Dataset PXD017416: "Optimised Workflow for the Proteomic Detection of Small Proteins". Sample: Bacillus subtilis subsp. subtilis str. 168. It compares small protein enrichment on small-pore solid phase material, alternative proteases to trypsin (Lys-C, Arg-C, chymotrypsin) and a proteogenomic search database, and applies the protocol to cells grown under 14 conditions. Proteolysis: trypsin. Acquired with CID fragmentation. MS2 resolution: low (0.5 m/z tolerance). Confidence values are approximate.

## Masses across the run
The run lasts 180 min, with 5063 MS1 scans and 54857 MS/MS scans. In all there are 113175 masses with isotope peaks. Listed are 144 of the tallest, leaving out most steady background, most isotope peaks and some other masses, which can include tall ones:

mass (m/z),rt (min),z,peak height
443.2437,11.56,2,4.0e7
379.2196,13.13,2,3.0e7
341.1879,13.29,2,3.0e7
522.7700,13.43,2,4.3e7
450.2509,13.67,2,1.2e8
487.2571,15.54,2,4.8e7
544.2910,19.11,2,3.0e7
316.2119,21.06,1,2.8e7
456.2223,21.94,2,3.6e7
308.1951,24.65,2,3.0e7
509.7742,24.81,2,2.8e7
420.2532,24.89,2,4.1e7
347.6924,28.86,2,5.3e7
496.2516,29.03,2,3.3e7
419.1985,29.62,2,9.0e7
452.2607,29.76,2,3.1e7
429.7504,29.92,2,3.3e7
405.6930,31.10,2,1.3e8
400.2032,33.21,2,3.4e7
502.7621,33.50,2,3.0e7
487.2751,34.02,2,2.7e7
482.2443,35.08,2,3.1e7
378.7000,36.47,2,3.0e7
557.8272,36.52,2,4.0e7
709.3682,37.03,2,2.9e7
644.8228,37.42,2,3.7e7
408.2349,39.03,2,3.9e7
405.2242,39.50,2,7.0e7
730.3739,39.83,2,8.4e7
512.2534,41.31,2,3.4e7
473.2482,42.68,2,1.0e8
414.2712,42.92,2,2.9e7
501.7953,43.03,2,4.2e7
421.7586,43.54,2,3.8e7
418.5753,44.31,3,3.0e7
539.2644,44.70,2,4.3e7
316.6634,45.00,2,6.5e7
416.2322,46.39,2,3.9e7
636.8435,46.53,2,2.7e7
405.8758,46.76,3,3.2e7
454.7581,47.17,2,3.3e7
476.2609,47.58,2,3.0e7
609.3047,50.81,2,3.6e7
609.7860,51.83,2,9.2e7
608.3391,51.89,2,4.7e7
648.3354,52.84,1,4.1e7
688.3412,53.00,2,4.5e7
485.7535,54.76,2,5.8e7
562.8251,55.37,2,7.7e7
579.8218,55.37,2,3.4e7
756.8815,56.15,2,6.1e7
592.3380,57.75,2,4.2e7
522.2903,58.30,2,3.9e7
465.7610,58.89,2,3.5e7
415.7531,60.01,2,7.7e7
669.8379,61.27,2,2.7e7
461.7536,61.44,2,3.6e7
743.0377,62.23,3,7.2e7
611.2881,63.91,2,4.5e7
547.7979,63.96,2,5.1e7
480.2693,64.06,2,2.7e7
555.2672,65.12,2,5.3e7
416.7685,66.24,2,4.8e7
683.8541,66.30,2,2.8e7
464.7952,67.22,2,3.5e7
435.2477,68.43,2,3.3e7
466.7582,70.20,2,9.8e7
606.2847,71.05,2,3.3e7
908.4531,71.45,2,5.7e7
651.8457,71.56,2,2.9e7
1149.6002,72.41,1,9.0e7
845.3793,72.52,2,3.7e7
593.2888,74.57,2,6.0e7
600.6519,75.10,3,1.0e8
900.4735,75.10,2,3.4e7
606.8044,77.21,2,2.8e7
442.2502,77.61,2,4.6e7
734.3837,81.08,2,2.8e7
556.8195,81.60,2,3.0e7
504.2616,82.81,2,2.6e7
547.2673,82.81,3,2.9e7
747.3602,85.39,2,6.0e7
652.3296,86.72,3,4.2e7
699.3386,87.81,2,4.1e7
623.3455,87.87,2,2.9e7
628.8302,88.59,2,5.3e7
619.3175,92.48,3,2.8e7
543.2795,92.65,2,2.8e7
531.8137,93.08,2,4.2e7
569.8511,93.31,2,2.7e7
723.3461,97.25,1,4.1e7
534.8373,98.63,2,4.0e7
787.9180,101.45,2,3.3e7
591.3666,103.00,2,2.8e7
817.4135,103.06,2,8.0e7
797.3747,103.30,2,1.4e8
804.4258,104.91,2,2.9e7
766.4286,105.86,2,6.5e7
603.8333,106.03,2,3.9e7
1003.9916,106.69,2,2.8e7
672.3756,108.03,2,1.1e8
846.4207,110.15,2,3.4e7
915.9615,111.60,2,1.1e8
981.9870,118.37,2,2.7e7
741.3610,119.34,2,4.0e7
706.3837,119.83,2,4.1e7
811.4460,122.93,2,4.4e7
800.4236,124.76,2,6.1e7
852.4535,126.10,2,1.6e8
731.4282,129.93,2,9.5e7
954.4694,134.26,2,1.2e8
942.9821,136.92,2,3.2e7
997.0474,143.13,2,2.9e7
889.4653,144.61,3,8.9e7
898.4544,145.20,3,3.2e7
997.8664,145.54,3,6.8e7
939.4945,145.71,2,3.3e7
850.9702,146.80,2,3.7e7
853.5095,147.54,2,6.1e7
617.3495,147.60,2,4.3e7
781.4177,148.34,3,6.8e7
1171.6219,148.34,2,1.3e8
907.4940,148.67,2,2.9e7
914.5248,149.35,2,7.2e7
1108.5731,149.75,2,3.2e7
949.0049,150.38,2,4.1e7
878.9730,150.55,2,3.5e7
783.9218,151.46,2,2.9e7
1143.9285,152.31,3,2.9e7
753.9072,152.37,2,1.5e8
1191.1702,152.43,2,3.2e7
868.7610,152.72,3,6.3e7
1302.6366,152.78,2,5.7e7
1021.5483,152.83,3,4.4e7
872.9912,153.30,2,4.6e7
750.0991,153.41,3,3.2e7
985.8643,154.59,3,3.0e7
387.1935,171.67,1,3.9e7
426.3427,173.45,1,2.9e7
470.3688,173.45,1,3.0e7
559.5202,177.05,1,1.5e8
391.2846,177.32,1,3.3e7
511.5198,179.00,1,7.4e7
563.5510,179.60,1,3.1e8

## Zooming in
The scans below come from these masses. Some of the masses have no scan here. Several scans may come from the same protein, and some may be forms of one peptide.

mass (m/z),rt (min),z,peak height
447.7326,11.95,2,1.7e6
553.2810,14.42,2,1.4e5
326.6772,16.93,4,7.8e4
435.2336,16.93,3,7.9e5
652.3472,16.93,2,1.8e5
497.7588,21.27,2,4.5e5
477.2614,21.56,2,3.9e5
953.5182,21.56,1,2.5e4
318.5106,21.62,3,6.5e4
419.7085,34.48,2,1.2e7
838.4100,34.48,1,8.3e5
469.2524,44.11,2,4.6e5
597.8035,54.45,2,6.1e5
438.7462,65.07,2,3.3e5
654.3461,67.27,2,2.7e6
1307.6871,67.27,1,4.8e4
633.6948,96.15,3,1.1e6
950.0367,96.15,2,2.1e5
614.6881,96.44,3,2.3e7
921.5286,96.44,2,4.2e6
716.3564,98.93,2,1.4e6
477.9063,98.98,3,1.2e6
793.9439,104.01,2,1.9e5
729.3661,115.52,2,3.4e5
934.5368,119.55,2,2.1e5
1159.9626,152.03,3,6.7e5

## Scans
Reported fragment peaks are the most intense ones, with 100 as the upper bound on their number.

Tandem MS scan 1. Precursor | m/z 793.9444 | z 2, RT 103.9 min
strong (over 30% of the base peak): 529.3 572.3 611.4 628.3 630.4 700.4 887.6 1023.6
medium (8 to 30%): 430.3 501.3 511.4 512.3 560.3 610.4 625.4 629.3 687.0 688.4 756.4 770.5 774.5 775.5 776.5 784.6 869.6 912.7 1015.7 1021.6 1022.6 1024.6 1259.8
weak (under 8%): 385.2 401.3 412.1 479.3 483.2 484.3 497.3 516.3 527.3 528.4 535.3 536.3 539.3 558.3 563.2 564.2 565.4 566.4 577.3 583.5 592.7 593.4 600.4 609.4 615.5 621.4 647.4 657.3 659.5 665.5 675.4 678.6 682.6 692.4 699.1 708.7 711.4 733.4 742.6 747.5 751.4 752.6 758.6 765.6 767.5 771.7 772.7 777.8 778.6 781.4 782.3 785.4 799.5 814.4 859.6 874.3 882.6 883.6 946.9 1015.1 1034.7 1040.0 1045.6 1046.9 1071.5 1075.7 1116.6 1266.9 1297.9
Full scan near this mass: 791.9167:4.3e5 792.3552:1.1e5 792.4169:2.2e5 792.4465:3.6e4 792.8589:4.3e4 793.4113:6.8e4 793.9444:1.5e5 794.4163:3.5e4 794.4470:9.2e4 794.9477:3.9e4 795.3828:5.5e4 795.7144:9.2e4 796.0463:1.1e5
Peak labels: y4-17 401.3; a5 484.3; b5 512.3; y6 572.3; y12^2+ 630.4; a6 647.4; b6 675.4; y13^2+ 687.0; y7 700.4; b7-18 770.5; y8 799.5; b8-18 869.6; b8 887.6; y9 912.7; b9 1015.7; y10 1075.7; y12 1259.8; b12 1297.9
Likeliest peptide: VDIPSYLVKPGQTIG, 0.99

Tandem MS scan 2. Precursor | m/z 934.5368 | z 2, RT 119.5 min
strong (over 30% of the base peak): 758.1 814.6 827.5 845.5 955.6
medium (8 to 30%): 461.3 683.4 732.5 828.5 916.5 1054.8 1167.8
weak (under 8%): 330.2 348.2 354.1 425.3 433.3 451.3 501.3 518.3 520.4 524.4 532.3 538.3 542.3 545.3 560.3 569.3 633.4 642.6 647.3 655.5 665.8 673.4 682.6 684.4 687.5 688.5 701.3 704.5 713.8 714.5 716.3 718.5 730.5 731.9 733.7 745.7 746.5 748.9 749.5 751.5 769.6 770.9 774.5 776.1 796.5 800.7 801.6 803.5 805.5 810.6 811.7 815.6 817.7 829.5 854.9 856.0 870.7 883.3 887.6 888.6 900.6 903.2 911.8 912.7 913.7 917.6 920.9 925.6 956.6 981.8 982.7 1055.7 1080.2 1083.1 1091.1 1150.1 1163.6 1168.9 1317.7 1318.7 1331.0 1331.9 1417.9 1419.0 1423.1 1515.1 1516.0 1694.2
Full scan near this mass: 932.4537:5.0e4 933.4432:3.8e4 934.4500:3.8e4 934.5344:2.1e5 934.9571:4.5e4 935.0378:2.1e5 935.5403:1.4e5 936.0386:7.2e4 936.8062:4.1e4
Peak labels: b4-18 433.3; b4 451.3; b5-18 520.4; b5 538.3; y5 545.3; y6-18 655.5; b6-18 683.4; b6-18 13C 684.4; b6 701.3; y7 730.5; y14^2+ 758.1; b7-18 796.5; y15^2+ or b7 814.6; y8 827.5; y8 13C 828.5; b8 913.7; prec-18^2+ 925.6; y9 955.6; y9 13C 956.6; y10 1054.8; y10 13C 1055.7; y11 1167.8; y11 13C 1168.9; y13 1417.9; y13 13C 1419.0
Likeliest peptide: (+26.02)-VDIPSYLVKPGQTIGVR, 0.90

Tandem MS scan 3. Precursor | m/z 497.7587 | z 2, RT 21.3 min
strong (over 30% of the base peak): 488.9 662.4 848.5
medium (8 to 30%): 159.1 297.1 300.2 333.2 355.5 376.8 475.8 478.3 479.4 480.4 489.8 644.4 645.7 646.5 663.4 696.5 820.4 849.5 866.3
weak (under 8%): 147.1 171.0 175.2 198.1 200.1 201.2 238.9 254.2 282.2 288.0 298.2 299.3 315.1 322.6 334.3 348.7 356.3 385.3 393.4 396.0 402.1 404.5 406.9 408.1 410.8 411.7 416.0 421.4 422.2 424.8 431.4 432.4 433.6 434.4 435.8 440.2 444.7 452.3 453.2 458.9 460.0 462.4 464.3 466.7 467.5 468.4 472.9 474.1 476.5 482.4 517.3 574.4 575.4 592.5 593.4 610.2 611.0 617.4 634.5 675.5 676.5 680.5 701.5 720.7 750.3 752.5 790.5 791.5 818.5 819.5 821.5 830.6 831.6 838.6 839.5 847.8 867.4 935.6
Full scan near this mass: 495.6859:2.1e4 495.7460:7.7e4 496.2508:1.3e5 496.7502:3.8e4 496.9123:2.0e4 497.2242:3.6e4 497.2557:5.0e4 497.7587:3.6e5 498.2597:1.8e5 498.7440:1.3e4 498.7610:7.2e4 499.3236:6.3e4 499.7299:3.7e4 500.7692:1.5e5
Peak labels: y1 147.1; immonium W 159.1; y2 333.2; b3 421.4; b4 478.3; prec-18^2+ 488.9; y4 517.3; y5 574.4; b5 575.4; b6-18 644.4; b6 662.4; b6 13C 663.4; y6 675.5; y7-18 or a7 820.4; y7 838.6; y7 13C 839.5; b7 848.5; b7 13C 849.5
Likeliest peptide: RYTGPSWK, 0.99

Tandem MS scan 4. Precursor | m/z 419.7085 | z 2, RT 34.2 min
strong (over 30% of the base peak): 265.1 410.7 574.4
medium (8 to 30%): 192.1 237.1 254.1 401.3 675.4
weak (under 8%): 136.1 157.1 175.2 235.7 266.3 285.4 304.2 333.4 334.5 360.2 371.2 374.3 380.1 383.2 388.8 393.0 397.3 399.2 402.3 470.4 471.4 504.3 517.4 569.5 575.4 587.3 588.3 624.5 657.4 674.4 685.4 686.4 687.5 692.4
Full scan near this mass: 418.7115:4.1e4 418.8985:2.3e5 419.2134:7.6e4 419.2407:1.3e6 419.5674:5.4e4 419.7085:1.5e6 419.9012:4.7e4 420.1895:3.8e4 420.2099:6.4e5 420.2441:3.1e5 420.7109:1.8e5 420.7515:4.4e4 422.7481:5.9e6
Compared with scan 3, the neutral mass is about 156.10 Da lighter. The peaks in common include that scan's y4, y5 and y6. Shifted by that mass: that scan's b3 to 265.1 (b2 here).
Peak labels: a2 237.1; b2 265.1; b3-18 304.2; b4-18 401.3; prec-18^2+ 410.7; y4 517.4; y5 574.4; y5 13C 575.4; y6 675.4
Likeliest peptide: YTGPSWK, 0.98

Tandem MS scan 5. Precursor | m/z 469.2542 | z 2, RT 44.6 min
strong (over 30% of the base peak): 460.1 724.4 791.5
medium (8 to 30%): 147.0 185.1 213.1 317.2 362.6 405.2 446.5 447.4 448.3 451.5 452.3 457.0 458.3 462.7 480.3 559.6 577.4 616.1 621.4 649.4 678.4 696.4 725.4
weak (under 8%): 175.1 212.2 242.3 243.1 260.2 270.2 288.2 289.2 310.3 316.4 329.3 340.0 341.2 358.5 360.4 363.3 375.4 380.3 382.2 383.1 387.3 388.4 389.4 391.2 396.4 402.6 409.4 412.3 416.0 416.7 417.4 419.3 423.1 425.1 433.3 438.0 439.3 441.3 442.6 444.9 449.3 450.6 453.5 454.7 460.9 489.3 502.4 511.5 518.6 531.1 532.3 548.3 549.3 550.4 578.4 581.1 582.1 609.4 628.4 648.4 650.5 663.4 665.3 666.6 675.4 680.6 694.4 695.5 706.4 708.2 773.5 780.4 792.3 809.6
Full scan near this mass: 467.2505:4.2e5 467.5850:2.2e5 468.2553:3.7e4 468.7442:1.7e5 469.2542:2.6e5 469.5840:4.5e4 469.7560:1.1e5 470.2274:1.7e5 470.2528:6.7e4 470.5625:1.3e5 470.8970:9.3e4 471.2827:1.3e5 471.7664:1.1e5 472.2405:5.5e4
Peak labels: y1 147.0; y2 260.2; y3 317.2; b3 329.3; b4-17 441.3; b4 458.3; prec-18^2+ 460.1; y4 480.3; y5 609.4; b5 621.4; b6 678.4; y6 696.4; b7-18 773.5; b7 791.5
Likeliest peptide: KLSEYGLQ, 0.99

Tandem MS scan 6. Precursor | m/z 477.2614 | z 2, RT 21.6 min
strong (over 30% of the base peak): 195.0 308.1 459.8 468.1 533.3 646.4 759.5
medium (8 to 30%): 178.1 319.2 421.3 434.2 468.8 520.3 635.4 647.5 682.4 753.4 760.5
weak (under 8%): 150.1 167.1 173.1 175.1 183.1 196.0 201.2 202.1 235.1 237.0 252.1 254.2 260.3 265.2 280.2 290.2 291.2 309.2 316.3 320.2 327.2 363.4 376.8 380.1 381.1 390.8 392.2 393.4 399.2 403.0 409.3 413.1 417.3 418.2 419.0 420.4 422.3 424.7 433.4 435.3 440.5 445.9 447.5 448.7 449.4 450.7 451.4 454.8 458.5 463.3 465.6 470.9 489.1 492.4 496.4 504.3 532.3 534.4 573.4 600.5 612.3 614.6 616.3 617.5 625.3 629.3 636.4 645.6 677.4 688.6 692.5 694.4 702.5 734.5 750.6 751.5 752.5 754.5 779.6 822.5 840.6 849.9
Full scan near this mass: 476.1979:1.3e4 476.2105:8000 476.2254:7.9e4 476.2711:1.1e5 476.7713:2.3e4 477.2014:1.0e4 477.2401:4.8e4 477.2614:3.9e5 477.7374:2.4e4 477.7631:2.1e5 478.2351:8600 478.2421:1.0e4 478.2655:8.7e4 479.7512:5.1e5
Peak labels: a2 167.1; y1 175.1; b2-17 178.1; b2 195.0; b3-18 290.2; b3 308.1; y3 319.2; b4 421.3; b4 13C 422.3; y4 434.2; y4 13C 435.3; y8^2+ 448.7; prec-18^2+ 468.1; a5 492.4; b5 520.3; y5 533.3; y5 13C 534.4; b6 635.4; b6 13C 636.4; y6 646.4; y6 13C 647.5; y7 759.5; y7 13C 760.5
Likeliest peptide: GHILVDGSR, 0.99

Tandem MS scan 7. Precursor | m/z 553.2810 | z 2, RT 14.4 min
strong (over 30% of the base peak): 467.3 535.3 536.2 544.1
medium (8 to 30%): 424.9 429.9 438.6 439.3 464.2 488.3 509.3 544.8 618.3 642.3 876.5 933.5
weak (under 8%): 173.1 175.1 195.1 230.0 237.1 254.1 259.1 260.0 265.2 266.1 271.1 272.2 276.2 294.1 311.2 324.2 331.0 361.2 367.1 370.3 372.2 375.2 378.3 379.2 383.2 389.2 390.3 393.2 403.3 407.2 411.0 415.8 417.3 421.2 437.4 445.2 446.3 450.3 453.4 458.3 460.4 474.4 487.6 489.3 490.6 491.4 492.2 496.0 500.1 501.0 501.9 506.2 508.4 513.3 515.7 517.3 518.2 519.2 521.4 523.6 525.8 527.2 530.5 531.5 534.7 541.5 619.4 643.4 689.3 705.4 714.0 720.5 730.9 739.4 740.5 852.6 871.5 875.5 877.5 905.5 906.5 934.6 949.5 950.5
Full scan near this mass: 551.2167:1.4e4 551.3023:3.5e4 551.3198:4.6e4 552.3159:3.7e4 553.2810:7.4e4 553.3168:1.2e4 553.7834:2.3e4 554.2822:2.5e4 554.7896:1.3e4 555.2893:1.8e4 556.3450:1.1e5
Peak labels: y2 173.1; y3 230.0; b2-17 237.1; b2 254.1; y4 367.1; a3 389.2; b3 417.3; b8-18^2+ 429.9; b8^2+ 438.6; y5-18 446.3; y5 464.2; b9^2+ 467.3; b4 488.3; b4 13C 489.3; y6 521.4; prec-18^2+ 544.1; y7 618.3; y7 13C 619.4; b6 642.3; b6 13C 643.4; y8 689.3; b7 739.4; b7 13C 740.5; b8 876.5; b8 13C 877.5; a9 905.5; b9 933.5; b9 13C 934.6; y10 949.5; y10 13C 950.5
Likeliest peptide: RPYAPGPHGPG, 0.99

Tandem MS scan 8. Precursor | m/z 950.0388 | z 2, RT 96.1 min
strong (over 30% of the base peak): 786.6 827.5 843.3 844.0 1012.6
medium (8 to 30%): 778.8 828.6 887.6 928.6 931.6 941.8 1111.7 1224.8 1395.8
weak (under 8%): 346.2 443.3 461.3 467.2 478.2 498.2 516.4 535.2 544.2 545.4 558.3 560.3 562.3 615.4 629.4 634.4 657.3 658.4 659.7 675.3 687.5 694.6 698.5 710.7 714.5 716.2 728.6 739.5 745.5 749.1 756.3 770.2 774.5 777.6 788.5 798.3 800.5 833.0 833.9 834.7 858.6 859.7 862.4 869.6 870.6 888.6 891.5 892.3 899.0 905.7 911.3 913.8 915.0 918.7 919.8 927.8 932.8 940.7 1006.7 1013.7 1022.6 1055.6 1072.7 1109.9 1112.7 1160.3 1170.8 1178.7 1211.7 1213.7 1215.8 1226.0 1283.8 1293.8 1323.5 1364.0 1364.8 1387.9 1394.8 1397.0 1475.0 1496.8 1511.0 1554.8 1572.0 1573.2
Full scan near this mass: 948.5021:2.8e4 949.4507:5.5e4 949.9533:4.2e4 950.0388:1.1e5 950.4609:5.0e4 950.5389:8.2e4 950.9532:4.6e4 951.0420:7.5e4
Compared with scan 1, the neutral mass is about 312.19 Da heavier. Shared peaks include that scan's b6 and b8. Shifted by that mass: scan 1's y7 to 1012.6 (y9 here), y8 to 1111.7 (y10 here), y9 to 1224.8 (y11 here), y10 to 1387.9 (y12 here), y12 to 1572.0 (y14 here).
Peak labels: y5 545.4; b6-18 657.3; b6-18 13C 658.4; b6 675.3; y14^2+ 786.6; b7 788.5; y8 827.5; y8 13C 828.6; y15^2+ 843.3; b8-18 869.6; b8 887.6; b8 13C 888.6; prec-17^2+ 941.8; y9 1012.6; y9 13C 1013.7; b9-17 1055.6; b9 1072.7; y10 1111.7; y10 13C 1112.7; y11 1224.8; y11 13C 1226.0; y12 1387.9; y14 1572.0; y14 13C 1573.2
Likeliest peptide: VDIPSYLVK(+57.02)PGQTIGVR, 0.90

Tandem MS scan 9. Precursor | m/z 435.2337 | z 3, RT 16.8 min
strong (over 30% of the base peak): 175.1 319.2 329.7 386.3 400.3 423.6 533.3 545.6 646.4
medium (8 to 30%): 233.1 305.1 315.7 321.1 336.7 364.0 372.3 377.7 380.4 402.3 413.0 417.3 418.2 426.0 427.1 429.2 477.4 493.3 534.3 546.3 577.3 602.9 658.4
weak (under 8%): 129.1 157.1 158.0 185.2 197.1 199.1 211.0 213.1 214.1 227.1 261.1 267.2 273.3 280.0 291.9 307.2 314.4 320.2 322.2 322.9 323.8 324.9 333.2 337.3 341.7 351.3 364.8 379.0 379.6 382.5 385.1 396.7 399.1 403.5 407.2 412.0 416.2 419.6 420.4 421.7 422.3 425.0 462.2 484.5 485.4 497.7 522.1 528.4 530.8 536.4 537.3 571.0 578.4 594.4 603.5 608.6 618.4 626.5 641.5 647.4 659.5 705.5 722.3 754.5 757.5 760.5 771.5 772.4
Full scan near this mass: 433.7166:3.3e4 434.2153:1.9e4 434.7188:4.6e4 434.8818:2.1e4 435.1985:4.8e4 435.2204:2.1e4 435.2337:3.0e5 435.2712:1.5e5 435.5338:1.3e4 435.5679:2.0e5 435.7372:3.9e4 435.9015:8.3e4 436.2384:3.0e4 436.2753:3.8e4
Compared with scan 6, the neutral mass is about 350.17 Da heavier. The peaks in common include that scan's y1, y3, y5 and y6. Moved by the same mass: that scan's b3 to 658.4 (b6 here), b4 to 771.5 (b7 here).
Peak labels: y1 175.1; b2 214.1; y3 319.2; b6^2+ 329.7; b3 351.3; y7^2+ 380.4; b7^2+ 386.3; y11^3+ 402.3; y4-18 416.2; prec-18^3+ 429.2; y9^2+ 477.4; b9^2+ 493.3; y5 533.3; y5 13C 534.3; y10^2+ 545.6; y11^2+ 602.9; y6 646.4; y6 13C 647.4; b6 658.4; b6 13C 659.5; b7 771.5; b7 13C 772.4
Likeliest peptide: VNHGHILVDGSR, 0.99

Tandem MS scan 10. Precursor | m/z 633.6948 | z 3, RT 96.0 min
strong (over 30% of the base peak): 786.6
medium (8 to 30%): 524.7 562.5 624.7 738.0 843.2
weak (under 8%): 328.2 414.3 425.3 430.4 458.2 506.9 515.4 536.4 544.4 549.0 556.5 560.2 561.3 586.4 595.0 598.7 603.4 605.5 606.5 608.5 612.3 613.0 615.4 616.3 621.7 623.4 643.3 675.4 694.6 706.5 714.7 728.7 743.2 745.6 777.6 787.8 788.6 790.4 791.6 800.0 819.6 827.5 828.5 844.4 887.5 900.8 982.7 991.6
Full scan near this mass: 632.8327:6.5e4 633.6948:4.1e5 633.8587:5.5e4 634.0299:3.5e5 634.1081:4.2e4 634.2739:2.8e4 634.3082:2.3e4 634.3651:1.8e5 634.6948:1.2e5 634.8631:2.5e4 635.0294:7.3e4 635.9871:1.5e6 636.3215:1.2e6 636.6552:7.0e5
The same neutral mass as scan 8, in a different charge state and at about the same time. Recurring here: scan 8's y8, y14^2+ and y15^2+.
Peak labels: b3 328.2; y8^2+ 414.3; y9^2+ 506.9; y14^3+ 524.7; y15^3+ 562.5; y11^2+ 613.0; y12^2+ 694.6; y13^2+ 738.0; y14-18^2+ 777.6; y14^2+ 786.6; y8 827.5; y8 13C 828.5; y15^2+ 843.2; y16^2+ 900.8
Likeliest peptide: VDIPSYLVK(+57.02)PGQTIGVR, 0.90

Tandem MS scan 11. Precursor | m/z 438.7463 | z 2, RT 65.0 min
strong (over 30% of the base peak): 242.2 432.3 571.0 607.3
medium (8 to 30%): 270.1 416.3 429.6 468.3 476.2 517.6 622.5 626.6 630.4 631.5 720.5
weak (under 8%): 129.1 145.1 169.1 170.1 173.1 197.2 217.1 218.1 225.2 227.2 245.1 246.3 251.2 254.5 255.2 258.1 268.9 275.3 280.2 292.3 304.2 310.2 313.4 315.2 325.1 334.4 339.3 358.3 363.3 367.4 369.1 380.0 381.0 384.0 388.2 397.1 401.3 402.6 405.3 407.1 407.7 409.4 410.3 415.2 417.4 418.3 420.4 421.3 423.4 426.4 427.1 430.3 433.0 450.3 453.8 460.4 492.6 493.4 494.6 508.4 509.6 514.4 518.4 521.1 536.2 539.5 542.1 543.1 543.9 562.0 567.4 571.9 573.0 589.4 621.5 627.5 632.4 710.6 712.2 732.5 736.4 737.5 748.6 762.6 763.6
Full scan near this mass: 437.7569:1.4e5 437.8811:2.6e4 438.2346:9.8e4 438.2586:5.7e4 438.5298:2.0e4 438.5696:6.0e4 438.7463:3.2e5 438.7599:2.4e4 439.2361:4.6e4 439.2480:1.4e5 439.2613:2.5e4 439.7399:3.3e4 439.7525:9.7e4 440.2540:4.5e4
Peak labels: y1-18 129.1; a2 227.2; b2 255.2; y2 310.2; b3 369.1; y3 409.4; prec-18^2+ 429.6; b4 468.3; y4 508.4; b5 567.4; y5 622.5; y6-17 720.5; y6 737.5
Likeliest peptide: (+26.02)-LDNVVYK, 0.40

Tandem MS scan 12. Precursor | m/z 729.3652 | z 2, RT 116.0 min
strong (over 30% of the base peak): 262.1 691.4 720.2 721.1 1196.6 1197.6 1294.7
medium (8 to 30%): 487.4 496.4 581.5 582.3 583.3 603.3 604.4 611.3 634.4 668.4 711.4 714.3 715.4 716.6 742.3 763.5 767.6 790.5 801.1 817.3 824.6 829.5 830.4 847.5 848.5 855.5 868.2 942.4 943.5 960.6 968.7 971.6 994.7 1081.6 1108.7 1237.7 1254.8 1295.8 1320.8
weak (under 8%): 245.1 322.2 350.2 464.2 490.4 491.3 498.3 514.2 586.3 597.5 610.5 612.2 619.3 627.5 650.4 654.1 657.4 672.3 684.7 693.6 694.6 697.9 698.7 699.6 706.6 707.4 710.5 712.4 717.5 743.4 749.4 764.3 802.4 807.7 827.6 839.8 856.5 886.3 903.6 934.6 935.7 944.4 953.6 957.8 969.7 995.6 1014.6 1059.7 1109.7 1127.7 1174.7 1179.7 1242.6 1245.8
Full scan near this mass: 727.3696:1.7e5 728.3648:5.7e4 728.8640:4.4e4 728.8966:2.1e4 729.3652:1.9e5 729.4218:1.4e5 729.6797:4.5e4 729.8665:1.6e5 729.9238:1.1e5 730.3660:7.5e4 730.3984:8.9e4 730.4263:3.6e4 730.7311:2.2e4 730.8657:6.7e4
Peak labels: y2-17 245.1; y2 262.1; a3 322.2; b3 350.2; b4 464.2; y4 490.4; y5-17 586.3; y5 603.3; y5 13C 604.4; b5 611.3; b5 13C 612.2; y6 716.6; y6 13C 717.5; prec-18^2+ 720.2; b6 742.3; y7-18 829.5; y7 847.5; y7 13C 848.5; b7 855.5; b7 13C 856.5; b8 968.7; b8 13C 969.7; y8 994.7; y8 13C 995.6; b9 1081.6; y9 1108.7; y9 13C 1109.7; b10-17 1179.7; b10 1196.6; b10 13C 1197.6; y10 1237.7; y11 1294.7; y11 13C 1295.8
Likeliest peptide: (+26.02)-HGENFMILLDSR, 0.90

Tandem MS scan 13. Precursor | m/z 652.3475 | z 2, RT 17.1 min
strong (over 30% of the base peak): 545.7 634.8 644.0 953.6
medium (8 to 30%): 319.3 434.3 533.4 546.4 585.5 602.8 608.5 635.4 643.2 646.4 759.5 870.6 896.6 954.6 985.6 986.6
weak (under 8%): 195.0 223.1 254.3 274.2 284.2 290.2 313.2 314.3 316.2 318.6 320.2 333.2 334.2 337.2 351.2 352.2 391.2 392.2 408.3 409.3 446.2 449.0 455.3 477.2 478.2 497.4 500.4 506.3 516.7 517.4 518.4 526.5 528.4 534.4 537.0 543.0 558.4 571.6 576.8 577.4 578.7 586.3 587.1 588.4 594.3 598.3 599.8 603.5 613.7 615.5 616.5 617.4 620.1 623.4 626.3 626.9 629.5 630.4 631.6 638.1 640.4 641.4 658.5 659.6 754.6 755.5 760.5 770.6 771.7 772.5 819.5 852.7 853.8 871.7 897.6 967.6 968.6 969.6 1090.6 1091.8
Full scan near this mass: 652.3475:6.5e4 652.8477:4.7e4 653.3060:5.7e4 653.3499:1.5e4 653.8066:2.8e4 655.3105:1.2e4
Same neutral mass as scan 9, at another charge and at about the same time. The peaks in common include scan 9's b3, b6, y3, y5, y6, y10^2+ and y11^2+.
Peak labels: y3 319.3; b3-18 333.2; b3 351.2; b3 13C 352.2; b4 408.3; b4 13C 409.3; y4 434.3; y8^2+ 449.0; b5-17 528.4; y5 533.4; y5 13C 534.4; y10^2+ 545.7; y11^2+ 602.8; a6 630.4; b6-17 641.4; prec-18^2+ 643.2; y6 646.4; b6 658.5; b6 13C 659.6; y7 759.5; y7 13C 760.5; b8 870.6; b8 13C 871.7; y8 896.6; y8 13C 897.6; y9 953.6; y9 13C 954.6; b9-17 968.6; b9-17 13C 969.6; b9 985.6; b9 13C 986.6; y10 1090.6
Likeliest peptide: VNHGHILVDGSR, 0.99

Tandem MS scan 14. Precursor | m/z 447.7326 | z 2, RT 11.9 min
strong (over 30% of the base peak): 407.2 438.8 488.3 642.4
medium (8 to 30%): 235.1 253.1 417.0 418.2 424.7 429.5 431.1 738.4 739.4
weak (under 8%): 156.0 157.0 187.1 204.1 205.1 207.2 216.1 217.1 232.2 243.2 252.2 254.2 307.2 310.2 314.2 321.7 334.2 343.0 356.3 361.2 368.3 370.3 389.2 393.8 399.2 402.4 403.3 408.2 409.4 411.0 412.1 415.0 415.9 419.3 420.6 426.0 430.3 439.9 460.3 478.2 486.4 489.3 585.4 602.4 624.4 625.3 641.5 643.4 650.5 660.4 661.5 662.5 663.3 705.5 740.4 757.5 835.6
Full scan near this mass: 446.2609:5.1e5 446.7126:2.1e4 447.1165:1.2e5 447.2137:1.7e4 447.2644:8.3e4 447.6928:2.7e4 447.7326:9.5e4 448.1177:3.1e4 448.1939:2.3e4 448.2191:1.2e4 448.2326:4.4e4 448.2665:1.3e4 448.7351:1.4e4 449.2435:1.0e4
Compared with scan 7, the neutral mass is about 211.10 Da lighter. The peaks in common include scan 7's b2, b4, b6 and b7. Moved by the same mass: that scan's y4 to 156.0 (y1 here), y5 to 253.1 (y2 here), y6 to 310.2 (y3 here), y7 to 407.2 (y4 here), y8 to 478.2 (y5 here).
Peak labels: y1 156.0; y4^2+ 204.1; y2-18 235.1; y2 253.1; b2 254.2; y3 310.2; b3-18 399.2; y4 407.2; y4 13C 408.2; prec-18^2+ 438.8; y5 478.2; b4 488.3; b4 13C 489.3; b5 585.4; b6-18 624.4; b6 642.4; b6 13C 643.4; y7 738.4; b7 739.4; b7 13C 740.4
Likeliest peptide: RPYAPGPH, 0.99

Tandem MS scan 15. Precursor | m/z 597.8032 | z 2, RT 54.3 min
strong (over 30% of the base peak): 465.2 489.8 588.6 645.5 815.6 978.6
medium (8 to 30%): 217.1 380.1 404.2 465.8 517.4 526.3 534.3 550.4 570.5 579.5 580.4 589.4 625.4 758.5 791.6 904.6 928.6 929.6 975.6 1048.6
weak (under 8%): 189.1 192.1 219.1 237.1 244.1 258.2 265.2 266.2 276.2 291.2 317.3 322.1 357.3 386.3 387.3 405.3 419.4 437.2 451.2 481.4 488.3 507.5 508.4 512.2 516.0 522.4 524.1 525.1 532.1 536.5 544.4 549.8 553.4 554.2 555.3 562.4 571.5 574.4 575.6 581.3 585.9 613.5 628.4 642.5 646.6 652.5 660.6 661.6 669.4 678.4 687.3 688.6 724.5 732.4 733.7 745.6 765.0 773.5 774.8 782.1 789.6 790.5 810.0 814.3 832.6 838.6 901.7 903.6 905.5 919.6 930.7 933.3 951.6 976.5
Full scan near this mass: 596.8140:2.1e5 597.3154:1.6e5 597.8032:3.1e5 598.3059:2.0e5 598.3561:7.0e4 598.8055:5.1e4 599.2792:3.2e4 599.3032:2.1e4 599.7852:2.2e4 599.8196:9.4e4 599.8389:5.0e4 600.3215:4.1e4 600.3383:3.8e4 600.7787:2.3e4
Peak labels: a2 189.1; b2 217.1; y2-18 258.2; y2 276.2; b3 or y6^2+ 380.1; y3-18 386.3; y3 404.2; b4 437.2; y8^2+ 489.8; y4 517.4; a5 522.4; b5 550.4; prec-18^2+ 588.6; y5-17 628.4; y5 645.5; y5 13C 646.6; b6 678.4; y6 758.5; b7-18 773.5; b7 791.6; y7 815.6; b8 919.6; y8 978.6; b9 1048.6
Likeliest peptide: SEYGLQLQEK, 0.99

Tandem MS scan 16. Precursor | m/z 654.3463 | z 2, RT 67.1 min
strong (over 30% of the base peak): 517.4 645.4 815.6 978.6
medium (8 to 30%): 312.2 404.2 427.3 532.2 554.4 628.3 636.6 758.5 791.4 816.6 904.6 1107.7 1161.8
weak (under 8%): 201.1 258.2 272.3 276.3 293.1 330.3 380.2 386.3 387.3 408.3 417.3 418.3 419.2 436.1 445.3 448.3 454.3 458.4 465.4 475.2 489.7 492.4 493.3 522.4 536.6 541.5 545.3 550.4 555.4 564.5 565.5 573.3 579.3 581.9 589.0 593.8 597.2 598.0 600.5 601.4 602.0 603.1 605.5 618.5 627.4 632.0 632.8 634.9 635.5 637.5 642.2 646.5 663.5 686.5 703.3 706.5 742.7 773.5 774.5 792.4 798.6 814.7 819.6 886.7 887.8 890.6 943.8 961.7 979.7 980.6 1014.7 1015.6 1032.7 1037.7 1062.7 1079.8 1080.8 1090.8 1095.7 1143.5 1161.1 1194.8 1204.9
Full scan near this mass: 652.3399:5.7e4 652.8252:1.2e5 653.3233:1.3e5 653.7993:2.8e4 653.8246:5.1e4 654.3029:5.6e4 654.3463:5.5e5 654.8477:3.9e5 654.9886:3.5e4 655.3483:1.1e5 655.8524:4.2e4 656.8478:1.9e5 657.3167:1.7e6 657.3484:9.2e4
Relative to scan 15, the neutral mass is about 113.09 Da heavier. The peaks in common include scan 15's y2, y3, y4, y6, y7 and y8. Moved by the same mass: scan 15's b2 to 330.3 (b3 here), b4 to 550.4 (b5 here), b5 to 663.5 (b6 here), b6 to 791.4 (b7 here), b7 to 904.6 (b8 here).
Peak labels: b2 201.1; y2-18 258.2; y2 276.3; b3-18 312.2; b3 330.3; y3-18 386.3; y3 404.2; a4 465.4; b4 493.3; y4 517.4; b5-18 532.2; b5 550.4; y9^2+ 554.4; y10^2+ 598.0; y5-18 627.4; y5-17 628.3; b6 663.5; y6 758.5; b7-18 773.5; b7 791.4; b7 13C 792.4; y7 815.6; y7 13C 816.6; b8 904.6; y8 978.6; y8 13C 979.7; b9 1032.7; y9 1107.7; b10 1161.8; y10 1194.8
Likeliest peptide: LSEYGLQLQEK, 0.99

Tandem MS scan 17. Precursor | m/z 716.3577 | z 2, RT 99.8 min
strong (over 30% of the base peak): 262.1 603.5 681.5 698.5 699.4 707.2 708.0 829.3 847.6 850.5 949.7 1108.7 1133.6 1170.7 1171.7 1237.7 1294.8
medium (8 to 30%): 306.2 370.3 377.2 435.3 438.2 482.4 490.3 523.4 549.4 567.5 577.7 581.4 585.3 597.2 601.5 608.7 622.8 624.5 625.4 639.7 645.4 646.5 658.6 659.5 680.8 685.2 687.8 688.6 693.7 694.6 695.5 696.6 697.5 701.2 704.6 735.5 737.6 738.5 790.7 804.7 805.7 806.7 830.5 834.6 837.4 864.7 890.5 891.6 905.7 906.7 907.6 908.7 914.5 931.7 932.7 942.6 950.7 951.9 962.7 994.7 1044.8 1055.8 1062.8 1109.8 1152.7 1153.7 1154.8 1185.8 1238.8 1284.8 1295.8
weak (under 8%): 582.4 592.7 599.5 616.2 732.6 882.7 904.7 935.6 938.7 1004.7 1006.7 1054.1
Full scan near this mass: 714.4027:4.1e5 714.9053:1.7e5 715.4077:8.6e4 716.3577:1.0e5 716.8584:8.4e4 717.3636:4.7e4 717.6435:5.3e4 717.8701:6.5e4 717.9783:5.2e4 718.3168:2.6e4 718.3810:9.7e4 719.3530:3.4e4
Against scan 12, the neutral mass is about 26.01 Da lighter. Shared peaks include that scan's y2, y4, y5, y7, y8, y9, y10 and y11. Moved by the same mass: that scan's b4 to 438.2, b5 to 585.3, b7 to 829.3, b8 to 942.6, b9 to 1055.8.
Peak labels: y2 262.1; b3-18 306.2; y3 377.2; b4 438.2; y4 490.3; b5-18 567.5; b5 585.3; y5 603.5; prec-18^2+ 707.2; b7 829.3; b7 13C 830.5; y7 847.6; b8 942.6; y8 994.7; b9 1055.8; y9 1108.7; y9 13C 1109.8; b10-18 1152.7; b10-17 1153.7; b10-17 13C 1154.8; b10 1170.7; b10 13C 1171.7; y10 1237.7; y10 13C 1238.8; y11 1294.8; y11 13C 1295.8
Likeliest peptide: HGENFMILLDSR, 0.99

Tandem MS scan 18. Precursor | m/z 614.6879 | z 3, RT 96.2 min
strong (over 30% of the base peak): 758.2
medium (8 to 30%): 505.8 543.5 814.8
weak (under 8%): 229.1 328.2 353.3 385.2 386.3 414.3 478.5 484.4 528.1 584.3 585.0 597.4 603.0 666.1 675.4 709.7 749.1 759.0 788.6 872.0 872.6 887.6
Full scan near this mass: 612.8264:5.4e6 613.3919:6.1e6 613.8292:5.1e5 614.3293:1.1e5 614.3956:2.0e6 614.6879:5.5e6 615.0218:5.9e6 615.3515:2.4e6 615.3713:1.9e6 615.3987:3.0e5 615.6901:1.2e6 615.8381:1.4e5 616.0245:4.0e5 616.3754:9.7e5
Against scan 10, the neutral mass is about 57.02 Da lighter. The peaks in common include scan 10's b3 and y8^2+. Shifted by that mass, divided by the ion's charge: scan 10's y9^2+ to 478.5, y11^2+ to 584.3, y12^2+ to 666.1, y13^2+ to 709.7, y14^2+ to 758.2.
Peak labels: b3 328.2; y8^2+ 414.3; y9^2+ 478.5; y14^3+ 505.8; y10^2+ 528.1; y15^3+ 543.5; y11^2+ 584.3; y12^2+ 666.1; y13^2+ 709.7; y14^2+ 758.2; y15^2+ 814.8; b8 887.6
Likeliest peptide: VDIPSYLVKPGQTIGVR, 0.99

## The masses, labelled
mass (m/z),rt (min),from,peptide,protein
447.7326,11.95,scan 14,RPYAPGPH,rpsD
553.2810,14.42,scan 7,RPYAPGPHGPG,rpsD
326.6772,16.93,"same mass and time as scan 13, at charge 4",VNHGHILVDGSR,rpsD
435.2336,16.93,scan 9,VNHGHILVDGSR,rpsD
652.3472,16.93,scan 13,VNHGHILVDGSR,rpsD
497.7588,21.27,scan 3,RYTGPSWK,rpsD
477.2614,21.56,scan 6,GHILVDGSR,rpsD
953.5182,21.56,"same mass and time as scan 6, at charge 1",GHILVDGSR,rpsD
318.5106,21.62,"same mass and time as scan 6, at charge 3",GHILVDGSR,rpsD
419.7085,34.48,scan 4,YTGPSWK,rpsD
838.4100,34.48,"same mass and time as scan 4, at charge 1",YTGPSWK,rpsD
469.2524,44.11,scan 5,KLSEYGLQ,rpsD
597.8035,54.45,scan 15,SEYGLQLQEK,rpsD
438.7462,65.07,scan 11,(+26.02)-LDNVVYK (only a guess),"rpsD, if the peptide is right"
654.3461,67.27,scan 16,LSEYGLQLQEK,rpsD
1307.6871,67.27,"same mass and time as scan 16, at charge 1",LSEYGLQLQEK,rpsD
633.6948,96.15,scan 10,VDIPSYLVK(+57.02)PGQTIGVR,rpsD
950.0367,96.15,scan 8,VDIPSYLVK(+57.02)PGQTIGVR,rpsD
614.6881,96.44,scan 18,VDIPSYLVKPGQTIGVR,rpsD
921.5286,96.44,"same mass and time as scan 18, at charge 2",VDIPSYLVKPGQTIGVR,rpsD
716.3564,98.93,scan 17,HGENFMILLDSR,rpsD
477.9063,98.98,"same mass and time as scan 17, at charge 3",HGENFMILLDSR,rpsD
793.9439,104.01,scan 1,VDIPSYLVKPGQTIG,rpsD
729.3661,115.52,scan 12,(+26.02)-HGENFMILLDSR,rpsD
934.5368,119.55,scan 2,(+26.02)-VDIPSYLVKPGQTIGVR,rpsD
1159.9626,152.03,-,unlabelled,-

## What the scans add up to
- Scans 1, 2, 3, 4, 5, 6, 7, 8, 9, 10, 12, 13, 14, 15, 16, 17 and 18: 12 peptides of Small ribosomal subunit protein uS4 (rpsD, P21466). These scans cover residues 3-10, 29-39, 43-54, 82-93 and 114-142 of its 200 residues. Scan 11 may belong here too.